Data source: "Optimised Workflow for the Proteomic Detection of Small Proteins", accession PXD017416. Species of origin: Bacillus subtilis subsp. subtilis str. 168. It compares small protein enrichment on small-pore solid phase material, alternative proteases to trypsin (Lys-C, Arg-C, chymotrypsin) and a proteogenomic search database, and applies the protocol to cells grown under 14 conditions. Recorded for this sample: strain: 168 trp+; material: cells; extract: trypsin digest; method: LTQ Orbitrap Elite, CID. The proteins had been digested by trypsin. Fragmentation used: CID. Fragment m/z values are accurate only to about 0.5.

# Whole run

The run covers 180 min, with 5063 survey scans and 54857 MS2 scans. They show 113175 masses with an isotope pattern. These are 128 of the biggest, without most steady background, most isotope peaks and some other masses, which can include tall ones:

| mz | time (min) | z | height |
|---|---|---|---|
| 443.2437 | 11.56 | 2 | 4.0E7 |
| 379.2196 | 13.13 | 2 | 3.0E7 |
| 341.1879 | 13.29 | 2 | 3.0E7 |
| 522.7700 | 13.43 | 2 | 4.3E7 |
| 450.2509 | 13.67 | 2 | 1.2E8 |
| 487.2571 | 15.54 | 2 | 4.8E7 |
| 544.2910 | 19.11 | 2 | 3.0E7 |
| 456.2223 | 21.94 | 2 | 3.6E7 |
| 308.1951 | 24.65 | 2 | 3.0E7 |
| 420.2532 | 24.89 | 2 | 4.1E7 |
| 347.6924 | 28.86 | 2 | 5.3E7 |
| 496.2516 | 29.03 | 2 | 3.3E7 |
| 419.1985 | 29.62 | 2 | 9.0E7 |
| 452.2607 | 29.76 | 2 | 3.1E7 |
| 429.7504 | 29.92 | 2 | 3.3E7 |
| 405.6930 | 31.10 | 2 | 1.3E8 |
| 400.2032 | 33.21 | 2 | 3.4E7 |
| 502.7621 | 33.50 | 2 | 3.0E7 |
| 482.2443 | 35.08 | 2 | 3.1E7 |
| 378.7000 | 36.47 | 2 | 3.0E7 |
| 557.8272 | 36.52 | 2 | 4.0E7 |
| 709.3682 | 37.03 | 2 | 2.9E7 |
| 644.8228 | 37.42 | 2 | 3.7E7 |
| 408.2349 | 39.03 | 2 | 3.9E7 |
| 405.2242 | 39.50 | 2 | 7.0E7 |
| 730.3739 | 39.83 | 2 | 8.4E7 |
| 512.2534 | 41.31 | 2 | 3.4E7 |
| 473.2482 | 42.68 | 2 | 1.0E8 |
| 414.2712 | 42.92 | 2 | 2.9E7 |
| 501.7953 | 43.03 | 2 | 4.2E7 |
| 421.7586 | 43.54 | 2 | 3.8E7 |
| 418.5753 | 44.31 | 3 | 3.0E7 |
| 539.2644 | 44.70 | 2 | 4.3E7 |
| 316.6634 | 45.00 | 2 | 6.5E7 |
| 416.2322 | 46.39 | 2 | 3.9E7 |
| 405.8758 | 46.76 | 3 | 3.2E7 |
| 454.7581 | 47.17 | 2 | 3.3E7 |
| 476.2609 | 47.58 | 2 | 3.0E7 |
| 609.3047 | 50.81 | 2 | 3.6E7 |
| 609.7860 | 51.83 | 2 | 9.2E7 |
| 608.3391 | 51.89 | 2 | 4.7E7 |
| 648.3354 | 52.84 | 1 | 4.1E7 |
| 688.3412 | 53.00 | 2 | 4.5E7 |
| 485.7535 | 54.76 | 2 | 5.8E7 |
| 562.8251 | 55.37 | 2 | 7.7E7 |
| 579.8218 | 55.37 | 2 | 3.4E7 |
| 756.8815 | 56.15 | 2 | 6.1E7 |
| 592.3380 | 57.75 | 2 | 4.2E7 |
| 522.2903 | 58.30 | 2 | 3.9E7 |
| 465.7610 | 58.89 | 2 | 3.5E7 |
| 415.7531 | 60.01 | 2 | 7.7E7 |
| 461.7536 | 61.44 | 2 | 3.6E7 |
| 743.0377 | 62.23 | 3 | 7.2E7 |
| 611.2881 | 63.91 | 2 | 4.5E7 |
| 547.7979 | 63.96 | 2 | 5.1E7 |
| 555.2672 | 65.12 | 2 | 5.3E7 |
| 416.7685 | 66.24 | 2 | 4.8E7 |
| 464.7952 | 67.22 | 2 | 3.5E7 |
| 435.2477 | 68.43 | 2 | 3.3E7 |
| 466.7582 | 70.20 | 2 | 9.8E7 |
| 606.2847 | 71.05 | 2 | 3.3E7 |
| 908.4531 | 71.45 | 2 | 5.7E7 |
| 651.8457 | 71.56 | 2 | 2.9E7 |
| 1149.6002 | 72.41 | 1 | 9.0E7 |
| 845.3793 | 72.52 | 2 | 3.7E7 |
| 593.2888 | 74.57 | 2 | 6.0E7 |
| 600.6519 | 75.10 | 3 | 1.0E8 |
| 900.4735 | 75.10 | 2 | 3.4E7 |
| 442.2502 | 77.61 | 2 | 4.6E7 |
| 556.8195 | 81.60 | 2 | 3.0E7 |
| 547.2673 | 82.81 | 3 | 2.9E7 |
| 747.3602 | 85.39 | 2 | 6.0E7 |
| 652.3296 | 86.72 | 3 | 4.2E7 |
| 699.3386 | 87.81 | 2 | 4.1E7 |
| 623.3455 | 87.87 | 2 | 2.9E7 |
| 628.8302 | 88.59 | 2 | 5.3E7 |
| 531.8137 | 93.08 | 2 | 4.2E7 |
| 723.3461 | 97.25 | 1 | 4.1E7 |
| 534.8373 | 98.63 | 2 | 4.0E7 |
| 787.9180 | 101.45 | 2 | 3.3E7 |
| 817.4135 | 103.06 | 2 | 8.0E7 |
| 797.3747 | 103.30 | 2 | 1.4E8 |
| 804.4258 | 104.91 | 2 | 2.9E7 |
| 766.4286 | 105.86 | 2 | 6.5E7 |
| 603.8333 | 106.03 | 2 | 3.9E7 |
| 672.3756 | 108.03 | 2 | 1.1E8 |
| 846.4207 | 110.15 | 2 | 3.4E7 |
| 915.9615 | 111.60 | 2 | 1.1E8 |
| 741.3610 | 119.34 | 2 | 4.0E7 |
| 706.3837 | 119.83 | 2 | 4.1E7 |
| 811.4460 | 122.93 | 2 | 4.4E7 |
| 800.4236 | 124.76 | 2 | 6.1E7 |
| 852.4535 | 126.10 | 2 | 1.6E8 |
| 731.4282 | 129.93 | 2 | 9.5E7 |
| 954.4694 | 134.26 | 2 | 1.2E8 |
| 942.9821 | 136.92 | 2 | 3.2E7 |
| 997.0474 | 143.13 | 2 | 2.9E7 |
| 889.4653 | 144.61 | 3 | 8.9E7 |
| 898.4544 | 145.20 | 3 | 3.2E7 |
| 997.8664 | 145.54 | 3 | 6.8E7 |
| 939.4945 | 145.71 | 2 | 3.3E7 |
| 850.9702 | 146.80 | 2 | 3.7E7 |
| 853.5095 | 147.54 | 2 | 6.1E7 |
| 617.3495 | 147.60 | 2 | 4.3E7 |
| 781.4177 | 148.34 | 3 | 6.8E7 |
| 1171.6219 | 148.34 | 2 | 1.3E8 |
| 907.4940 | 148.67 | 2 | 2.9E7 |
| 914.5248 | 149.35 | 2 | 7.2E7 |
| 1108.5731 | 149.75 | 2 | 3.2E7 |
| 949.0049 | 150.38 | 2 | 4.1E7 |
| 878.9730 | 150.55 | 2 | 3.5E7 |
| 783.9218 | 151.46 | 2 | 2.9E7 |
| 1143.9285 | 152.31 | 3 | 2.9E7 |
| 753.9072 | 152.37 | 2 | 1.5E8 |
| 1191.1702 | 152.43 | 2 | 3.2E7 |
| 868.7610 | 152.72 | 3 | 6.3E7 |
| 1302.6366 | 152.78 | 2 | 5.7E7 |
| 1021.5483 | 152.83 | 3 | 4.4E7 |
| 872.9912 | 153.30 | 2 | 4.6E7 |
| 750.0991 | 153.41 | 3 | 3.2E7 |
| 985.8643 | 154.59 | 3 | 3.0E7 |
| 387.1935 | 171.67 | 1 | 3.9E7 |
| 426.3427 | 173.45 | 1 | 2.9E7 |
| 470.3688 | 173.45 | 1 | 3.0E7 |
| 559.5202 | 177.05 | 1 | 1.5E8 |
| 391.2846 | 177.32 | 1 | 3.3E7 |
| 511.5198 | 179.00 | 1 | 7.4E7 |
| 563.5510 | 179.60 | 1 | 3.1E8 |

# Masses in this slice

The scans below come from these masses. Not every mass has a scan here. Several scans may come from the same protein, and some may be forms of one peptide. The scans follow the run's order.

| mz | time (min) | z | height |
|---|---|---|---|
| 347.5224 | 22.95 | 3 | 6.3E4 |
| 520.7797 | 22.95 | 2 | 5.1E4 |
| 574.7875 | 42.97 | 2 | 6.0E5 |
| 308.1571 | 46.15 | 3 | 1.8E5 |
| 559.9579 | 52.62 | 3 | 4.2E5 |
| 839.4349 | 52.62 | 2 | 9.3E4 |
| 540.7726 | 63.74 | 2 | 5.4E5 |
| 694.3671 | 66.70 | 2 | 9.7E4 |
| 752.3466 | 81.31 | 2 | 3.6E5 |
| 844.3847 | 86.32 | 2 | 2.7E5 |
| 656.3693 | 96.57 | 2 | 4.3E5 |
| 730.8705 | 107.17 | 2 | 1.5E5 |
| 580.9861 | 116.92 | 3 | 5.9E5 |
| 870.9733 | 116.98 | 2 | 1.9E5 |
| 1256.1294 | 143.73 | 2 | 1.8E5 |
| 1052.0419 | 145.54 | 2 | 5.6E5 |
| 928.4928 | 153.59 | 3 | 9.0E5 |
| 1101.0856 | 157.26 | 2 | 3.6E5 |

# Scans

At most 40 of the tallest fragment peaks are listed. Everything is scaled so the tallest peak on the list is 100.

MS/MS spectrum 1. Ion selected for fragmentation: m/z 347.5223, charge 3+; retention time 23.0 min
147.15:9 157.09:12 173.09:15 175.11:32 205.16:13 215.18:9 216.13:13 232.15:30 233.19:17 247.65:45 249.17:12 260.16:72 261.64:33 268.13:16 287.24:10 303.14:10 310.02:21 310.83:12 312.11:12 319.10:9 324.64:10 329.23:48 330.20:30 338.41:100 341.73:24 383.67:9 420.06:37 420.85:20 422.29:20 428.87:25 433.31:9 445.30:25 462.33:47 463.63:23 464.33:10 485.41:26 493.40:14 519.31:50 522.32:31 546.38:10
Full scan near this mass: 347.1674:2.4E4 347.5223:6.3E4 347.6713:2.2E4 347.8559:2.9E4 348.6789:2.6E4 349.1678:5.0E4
Match: AIHEAPFQK (0.99)
Ions assigned: y4^2+ 260.16; y4 519.31; b5^2+ 261.64; b5 522.32; y8^2+ 485.41; y7^2+ 428.87; precursor-18^3+ 341.73; y3 422.29; a2 157.09; b7^2+ 383.67; y1 147.15

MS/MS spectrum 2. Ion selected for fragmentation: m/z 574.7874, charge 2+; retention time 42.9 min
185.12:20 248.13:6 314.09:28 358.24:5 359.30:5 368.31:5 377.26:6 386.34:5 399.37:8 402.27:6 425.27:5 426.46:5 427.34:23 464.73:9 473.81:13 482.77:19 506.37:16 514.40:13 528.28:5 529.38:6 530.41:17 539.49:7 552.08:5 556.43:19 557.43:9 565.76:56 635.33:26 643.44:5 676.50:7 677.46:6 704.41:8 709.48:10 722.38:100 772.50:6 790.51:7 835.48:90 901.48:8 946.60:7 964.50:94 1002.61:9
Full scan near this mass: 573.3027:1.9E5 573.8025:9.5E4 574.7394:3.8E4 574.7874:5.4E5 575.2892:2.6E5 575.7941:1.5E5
Match: ALELSEEETK (0.98)
Ions assigned: y6 722.38; y8 964.50; y7 835.48; precursor-18^2+ 565.76; b3 314.09; y5 635.33; b4 427.34; b2 185.12; y8^2+ 482.77; y9-18^2+ 530.41; y4 506.37; y8-18^2+ 473.81; b5 514.40; b9 1002.61; y6-18 704.41; b8 901.48; a4 399.37; y9^2+ 539.49; y8-18 946.60; b7 772.50; y3 377.26; y2 248.13; y3-18 359.30; b6 643.44

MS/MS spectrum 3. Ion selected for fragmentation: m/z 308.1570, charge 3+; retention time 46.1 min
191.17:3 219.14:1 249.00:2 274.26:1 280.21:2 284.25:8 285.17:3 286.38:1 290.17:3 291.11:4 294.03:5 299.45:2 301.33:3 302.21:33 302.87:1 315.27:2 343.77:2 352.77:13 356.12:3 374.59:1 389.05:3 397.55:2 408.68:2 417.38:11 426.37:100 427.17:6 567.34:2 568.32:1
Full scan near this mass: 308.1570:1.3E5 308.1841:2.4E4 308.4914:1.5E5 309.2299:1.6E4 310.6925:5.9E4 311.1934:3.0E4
Match: AFHSWFK (0.99)
Ions assigned: y6^2+ 426.37; precursor-18^3+ 302.21; y5^2+ 352.77; y6-18^2+ 417.38; y4^2+ 284.25; y2 294.03; a2 191.17; b3 356.12

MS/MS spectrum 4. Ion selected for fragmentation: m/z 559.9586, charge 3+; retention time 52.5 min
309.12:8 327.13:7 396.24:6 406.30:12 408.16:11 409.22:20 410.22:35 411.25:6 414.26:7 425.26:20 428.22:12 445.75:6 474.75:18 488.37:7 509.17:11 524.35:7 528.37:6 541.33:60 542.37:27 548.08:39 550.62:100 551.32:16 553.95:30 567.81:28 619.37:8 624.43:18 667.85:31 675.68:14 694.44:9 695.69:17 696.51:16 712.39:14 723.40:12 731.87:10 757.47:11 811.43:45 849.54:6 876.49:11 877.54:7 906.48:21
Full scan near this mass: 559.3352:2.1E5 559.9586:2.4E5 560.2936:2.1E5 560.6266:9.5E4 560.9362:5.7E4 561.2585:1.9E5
Match: QSQSLSVHPYQIYK (0.99)
Ions assigned: y6 811.43; y11^2+ 667.85; precursor-18^3+ 553.95; y9^2+ 567.81; b8-18^2+ 425.26; y7^2+ 474.75; y10^2+ 624.43; y4 551.32; b7-18 712.39; y6^2+ or y3-17 406.30; b13-18^2+ 757.47; y12^2+ 731.87; b11-18^2+ 619.37; b4-17 414.26; b3-17 327.13; y8^2+ 524.35; y12^3+ 488.37; y11^3+ 445.75; b8-18 849.54

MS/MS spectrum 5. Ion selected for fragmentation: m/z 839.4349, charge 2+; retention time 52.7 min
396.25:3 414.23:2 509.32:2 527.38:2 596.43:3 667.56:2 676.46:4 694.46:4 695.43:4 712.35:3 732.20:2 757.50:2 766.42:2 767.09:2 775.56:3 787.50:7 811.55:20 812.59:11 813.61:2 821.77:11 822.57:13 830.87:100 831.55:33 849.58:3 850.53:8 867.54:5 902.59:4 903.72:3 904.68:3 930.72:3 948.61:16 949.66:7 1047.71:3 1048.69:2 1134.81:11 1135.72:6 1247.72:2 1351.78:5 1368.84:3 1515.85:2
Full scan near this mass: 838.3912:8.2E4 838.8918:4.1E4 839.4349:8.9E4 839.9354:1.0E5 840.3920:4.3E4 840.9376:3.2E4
Match: QSQSLSVHPYQIYK (0.99)
Ions assigned: precursor-18^2+ 830.87; y6 811.55; y7 948.61; y9 1134.81; y6 M+1 812.59; b8-17 850.53; y7 M+1 949.66; y9 M+1 1135.72; b8 867.54; b12-17 1351.78; y8 1047.71; b8-18 849.58; b7-18 712.35; b12 1368.84; y13^2+ 775.56; y8 M+1 1048.69; b4-17 414.23; y12^2+ 732.20; y10 1247.72; b5-17 527.38

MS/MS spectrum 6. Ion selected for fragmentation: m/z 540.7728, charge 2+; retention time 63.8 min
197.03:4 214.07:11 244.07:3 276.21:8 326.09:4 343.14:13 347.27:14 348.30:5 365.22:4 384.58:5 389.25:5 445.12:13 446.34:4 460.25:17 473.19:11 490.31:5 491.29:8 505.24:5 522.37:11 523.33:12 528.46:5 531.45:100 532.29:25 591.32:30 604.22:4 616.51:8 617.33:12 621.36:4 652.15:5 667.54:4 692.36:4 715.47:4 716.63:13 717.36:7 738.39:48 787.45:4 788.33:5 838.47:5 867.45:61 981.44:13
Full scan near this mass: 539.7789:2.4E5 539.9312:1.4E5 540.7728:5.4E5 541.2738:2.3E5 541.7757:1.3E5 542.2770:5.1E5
Match: VNEFMAIEK (0.99)
Ions assigned: precursor-18^2+ 531.45; y7 867.45; y6 738.39; y5 591.32; y4 460.25; y8 981.44; b3 343.14; b2 214.07; b4-17 473.19; y2 276.21; y8^2+ 491.29; y3 389.25; b7-17 788.33; b4 490.31; b2-17 197.03; b5-17 604.22; b3-17 326.09; b5 621.36; b6 692.36; b7-18 787.45

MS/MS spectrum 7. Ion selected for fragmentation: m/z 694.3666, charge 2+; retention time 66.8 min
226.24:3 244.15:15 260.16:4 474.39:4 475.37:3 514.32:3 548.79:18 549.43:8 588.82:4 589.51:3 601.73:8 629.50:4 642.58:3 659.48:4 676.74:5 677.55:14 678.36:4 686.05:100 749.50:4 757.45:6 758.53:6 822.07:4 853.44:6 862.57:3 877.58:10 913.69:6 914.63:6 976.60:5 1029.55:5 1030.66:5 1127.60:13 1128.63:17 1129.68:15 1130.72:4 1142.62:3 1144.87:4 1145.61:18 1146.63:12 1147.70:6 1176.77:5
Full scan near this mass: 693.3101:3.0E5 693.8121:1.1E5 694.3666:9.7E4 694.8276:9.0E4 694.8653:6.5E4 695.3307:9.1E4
Match: MQSGAGVVIDSVPK (0.45); something else (0.55)
Ions assigned: y12 1128.63; y2 244.15; y12 M+1 1129.68; b12-17 1127.60; y7 757.45; y9 913.69; b2 260.16; b6-18 514.32; y2-18 226.24

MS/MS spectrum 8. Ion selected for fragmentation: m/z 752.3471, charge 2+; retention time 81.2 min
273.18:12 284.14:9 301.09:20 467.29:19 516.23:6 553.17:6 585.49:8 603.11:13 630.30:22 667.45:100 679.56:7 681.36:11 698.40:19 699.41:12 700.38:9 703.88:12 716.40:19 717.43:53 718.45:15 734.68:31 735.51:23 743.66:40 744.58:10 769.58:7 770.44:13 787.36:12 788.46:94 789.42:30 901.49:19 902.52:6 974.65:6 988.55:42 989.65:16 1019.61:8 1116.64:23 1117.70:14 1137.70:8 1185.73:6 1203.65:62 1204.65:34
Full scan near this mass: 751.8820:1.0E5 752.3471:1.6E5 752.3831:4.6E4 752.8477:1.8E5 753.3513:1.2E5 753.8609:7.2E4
Match: NWSQSIASYYER (0.99)
Ions assigned: y6 788.46; y10 1203.65; y5 717.43; y8 988.55; precursor-18^2+ 743.66; y10 M+1 1204.65; y6 M+1 789.42; y9 1116.64; y4 630.30; b2 301.09; y7 901.49; y3 467.29; b6-18 698.40; b6 716.40; y8 M+1 989.65; y5 M+1 718.45; y9 M+1 1117.70; b7-17 or y6-18 770.44; a2 273.18; b7 787.36; b2-17 284.14; b9-18 1019.61; b5-18 585.49; b7-18 769.58; y10-18 1185.73; y7 M+1 902.52; b4 516.23

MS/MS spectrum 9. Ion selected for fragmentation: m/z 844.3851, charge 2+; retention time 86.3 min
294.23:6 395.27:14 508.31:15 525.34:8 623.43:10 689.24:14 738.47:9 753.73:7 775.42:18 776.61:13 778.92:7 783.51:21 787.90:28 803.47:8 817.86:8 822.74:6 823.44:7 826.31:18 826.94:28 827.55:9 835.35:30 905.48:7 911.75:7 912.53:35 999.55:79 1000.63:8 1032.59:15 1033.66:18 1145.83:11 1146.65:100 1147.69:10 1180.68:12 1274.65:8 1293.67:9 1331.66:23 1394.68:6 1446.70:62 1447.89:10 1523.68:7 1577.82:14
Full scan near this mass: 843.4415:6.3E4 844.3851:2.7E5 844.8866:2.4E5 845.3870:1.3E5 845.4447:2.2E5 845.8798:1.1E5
Match: LQDGQFSEC(+57.02)DLTFK (0.99)
Ions assigned: y9 1146.65; y8 999.55; y12 1446.70; y7 912.53; precursor-18^2+ 835.35; y13^2+ 787.90; y11 1331.66; y6 783.51; y4 508.31; y3 395.27; b10 1180.68; y9 M+1 1147.69; y12 M+1 1447.89; y5 623.43; b11 1293.67; y10 1274.65; b5-17 525.34; y8 M+1 1000.63; b13-18 1523.68; y13-18^2+ 778.92; b8 905.48; y2 294.23; b12 1394.68

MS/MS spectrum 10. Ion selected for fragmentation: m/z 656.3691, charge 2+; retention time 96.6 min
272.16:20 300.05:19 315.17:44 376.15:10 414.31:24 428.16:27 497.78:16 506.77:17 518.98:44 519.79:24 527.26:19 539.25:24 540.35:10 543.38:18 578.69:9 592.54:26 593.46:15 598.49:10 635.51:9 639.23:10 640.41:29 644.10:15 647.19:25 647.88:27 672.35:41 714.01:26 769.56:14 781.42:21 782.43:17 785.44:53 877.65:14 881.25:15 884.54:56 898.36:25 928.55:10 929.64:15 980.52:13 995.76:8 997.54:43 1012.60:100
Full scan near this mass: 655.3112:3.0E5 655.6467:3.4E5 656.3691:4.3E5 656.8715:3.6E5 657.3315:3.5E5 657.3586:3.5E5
Match: WIQVLEEVPAK (0.99)
Ions assigned: y9 1012.60; y8 884.54; y7 785.44; y3 315.17; b8 997.54; y6 672.35; b5 640.41; b3 428.16; b7 898.36; y4 414.31; a2 272.16; b4 527.26; b2 300.05; y5 543.38; y9^2+ 506.77; b6 769.56; b8-17 980.52

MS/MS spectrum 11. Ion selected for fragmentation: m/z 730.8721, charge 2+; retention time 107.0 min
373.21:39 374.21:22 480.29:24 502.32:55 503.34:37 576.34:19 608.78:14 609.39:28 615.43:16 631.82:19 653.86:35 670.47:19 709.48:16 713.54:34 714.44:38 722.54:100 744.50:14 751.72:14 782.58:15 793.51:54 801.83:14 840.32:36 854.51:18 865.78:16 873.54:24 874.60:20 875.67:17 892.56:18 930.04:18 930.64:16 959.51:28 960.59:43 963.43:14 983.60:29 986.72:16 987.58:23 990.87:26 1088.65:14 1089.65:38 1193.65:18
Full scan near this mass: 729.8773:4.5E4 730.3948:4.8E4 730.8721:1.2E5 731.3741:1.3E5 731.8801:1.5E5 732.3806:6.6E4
Match: TMEIIEELEPTR (0.80); something else (0.20)
Ions assigned: y4 502.32; y3 373.21; b8 959.51; y7 873.54; y5 615.43; y8 986.72; b9 1088.65; y6 744.50

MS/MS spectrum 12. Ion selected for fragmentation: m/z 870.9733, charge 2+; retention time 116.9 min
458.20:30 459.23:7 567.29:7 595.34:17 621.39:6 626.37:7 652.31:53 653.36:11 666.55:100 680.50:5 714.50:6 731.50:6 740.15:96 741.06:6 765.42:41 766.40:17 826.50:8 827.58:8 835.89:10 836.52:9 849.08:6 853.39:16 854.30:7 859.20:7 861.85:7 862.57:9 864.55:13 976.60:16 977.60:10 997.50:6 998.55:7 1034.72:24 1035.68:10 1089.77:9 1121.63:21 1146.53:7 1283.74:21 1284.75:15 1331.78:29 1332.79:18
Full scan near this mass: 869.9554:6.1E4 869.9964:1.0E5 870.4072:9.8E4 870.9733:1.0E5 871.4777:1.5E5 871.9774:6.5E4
Match: YVFPLSGLVIGHPADR (0.99)
Ions assigned: y13^2+ 666.55; y14^2+ 740.15; y6 652.31; y7 765.42; y4 458.20; y13 1331.78; y10 1034.72; b12 1283.74; y11 1121.63; y13 M+1 1332.79; y7 M+1 766.40; y5 595.34; b9 976.60; b12 M+1 1284.75; y8 864.55; y6 M+1 653.36; y10 M+1 1035.68; y9 977.60; b10 1089.77; y4 M+1 459.23

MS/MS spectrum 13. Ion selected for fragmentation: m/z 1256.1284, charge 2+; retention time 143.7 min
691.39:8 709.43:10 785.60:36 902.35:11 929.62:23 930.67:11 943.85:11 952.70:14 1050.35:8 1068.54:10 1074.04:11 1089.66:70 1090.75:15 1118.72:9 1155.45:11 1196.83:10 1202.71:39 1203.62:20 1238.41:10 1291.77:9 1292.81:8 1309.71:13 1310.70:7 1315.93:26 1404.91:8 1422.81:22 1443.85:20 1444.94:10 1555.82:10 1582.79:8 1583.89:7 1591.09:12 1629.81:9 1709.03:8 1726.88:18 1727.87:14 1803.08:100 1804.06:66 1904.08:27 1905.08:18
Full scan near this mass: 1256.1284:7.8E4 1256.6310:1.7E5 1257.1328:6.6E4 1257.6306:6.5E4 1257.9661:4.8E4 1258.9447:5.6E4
Match: MAYLETPDFQIIC(+57.02)GSPELLVSK (0.99)
Ions assigned: y16 1803.08; y10 1089.66; y16 M+1 1804.06; y11 1202.71; y7 785.60; y17 1904.08; y12 1315.93; y9 929.62; b12 1422.81; y11 M+1 1203.62; y13 1443.85; y17 M+1 1905.08; b15 1726.88; y10 M+1 1090.75; b15 M+1 1727.87; y17^2+ 952.70; b11 1309.71; y14 1591.09; y9 M+1 930.67; y16^2+ 902.35; y20^2+ 1155.45; y13 M+1 1444.94; b9 1068.54; b6 709.43; b11-18 1291.77; b13 1582.79; b6-18 691.39; b12-18 1404.91; b13 M+1 1583.89; b11 M+1 1310.70

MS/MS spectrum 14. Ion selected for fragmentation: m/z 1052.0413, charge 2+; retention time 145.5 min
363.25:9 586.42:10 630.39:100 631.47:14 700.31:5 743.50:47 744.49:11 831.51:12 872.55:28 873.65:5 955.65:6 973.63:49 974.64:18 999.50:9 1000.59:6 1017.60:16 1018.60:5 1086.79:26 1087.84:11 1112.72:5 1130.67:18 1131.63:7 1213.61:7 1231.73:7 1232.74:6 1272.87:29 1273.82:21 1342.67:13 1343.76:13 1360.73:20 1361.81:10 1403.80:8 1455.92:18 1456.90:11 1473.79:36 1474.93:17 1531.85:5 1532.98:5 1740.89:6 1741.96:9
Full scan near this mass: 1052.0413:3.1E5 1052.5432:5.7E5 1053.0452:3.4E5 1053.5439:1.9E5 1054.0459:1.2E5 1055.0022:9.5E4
Match: LSELEQMWLTELPAVTSR (0.99)
Ions assigned: y6 630.39; y9 973.63; y7 743.50; b12 1473.79; y11 1272.87; y8 872.55; y10 1086.79; y11 M+1 1273.82; b11 1360.73; b9 1130.67; y9 M+1 974.64; b12-18 1455.92; b12 M+1 1474.93; b8 1017.60; y6 M+1 631.47; b11-18 1342.67; b11-18 M+1 1343.76; b7 831.51; y7 M+1 744.49; b12-18 M+1 1456.90; y10 M+1 1087.84; b11 M+1 1361.81; y3 363.25; b8-18 999.50; y12 1403.80; b9 M+1 1131.63; b10 1231.73; b10-18 1213.61; y9-18 955.65; b10 M+1 1232.74; b15 1740.89; y13 1531.85; b6 700.31; b8 M+1 1018.60; y8 M+1 873.65; y13 M+1 1532.98; b9-18 1112.72

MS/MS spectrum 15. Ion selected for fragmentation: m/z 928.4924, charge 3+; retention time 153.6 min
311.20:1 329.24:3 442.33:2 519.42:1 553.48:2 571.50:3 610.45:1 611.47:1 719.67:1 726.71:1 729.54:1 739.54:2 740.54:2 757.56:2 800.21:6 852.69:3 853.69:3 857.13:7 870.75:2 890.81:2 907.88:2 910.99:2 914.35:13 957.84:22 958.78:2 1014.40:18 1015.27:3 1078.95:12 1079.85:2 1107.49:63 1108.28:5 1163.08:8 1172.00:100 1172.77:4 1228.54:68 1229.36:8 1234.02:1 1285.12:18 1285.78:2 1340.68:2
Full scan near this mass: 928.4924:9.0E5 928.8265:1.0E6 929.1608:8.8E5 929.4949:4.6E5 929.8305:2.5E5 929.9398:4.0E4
Match: NTLIEGELSDLFAVIQAIHEAPFQK (0.99)
Ions assigned: y21^2+ 1172.00; y22^2+ 1228.54; y20^2+ 1107.49; y17^2+ or b9 957.84; y18^2+ 1014.40; y23^2+ 1285.12; y16^2+ 914.35; y19^2+ 1078.95; b8-17 853.69; b5 571.50; b8-18 852.69; b3 329.24; b4 442.33; b7-17 740.54; b8 870.75; b5-18 553.48; b7 757.56; y4 519.42

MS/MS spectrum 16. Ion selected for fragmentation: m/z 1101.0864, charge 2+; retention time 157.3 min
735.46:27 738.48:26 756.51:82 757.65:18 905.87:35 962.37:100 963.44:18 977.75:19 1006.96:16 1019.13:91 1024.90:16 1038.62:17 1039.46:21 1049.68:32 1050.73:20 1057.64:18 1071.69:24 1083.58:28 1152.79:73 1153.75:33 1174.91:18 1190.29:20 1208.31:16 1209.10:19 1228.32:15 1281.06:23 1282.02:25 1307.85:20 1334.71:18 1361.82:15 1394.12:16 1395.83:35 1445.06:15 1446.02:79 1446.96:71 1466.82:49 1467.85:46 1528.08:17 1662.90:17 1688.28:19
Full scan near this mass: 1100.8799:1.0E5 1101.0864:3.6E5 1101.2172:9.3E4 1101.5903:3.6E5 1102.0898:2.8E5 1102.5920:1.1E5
Match: ISELAGGQPWIDQAPVFLLF (0.90)
Ions assigned: b8 756.51; y12 1446.02; b11 1152.79; y12 M+1 1446.96; b14 1466.82; b14 M+1 1467.85; b13 1395.83; b11 M+1 1153.75; y9 1049.68; y6 735.46; b8-18 738.48; b10 1039.46; y9 M+1 1050.73; b8 M+1 757.65; b16 1662.90

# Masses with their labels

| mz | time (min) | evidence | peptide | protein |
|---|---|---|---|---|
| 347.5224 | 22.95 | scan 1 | AIHEAPFQK | yqgV |
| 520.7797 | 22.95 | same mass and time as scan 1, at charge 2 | AIHEAPFQK | yqgV |
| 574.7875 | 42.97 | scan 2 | ALELSEEETK | pabB |
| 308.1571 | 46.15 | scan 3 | AFHSWFK | pabB |
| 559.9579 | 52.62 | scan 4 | QSQSLSVHPYQIYK | pabB |
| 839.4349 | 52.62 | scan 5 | QSQSLSVHPYQIYK | pabB |
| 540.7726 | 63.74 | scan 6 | VNEFMAIEK | pabB |
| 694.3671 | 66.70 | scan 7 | MQSGAGVVIDSVPK (only a guess) | pabB, if the peptide is right |
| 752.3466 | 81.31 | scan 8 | NWSQSIASYYER | nfrA2 |
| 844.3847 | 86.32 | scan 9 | LQDGQFSEC(+57.02)DLTFK | pgpH |
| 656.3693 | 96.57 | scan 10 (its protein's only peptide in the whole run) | WIQVLEEVPAK | yfiT (rests on one peptide) |
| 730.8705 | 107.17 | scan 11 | TMEIIEELEPTR (uncertain) | pabB, if the peptide is right |
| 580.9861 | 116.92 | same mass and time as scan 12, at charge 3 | YVFPLSGLVIGHPADR | nfrA2 |
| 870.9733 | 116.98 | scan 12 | YVFPLSGLVIGHPADR | nfrA2 |
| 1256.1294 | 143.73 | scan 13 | MAYLETPDFQIIC(+57.02)GSPELLVSK | pabB |
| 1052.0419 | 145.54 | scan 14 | LSELEQMWLTELPAVTSR | pabB |
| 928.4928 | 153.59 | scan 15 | NTLIEGELSDLFAVIQAIHEAPFQK | yqgV |
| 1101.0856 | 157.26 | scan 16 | ISELAGGQPWIDQAPVFLLF | nfrA2 |

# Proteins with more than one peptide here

- Scans 1 and 15: 2 peptides of UPF0045 protein YqgV (yqgV, P54499). These scans cover residues 46-70 of its 104 residues.
- Scans 2, 3, 4, 5, 6, 13 and 14: 6 peptides of Aminodeoxychorismate synthase component 1 (pabB, P28820). These scans cover residues 79-85, 166-183, 227-240, 251-272, 334-342 and 459-468 of its 470 residues. Scans 7 and 11 may belong here too.
- Scans 8, 12 and 16: 3 peptides of FMN reductase [NAD(P)H] (nfrA2, P94424). These scans cover residues 60-79, 154-169 and 219-230 of its 249 residues.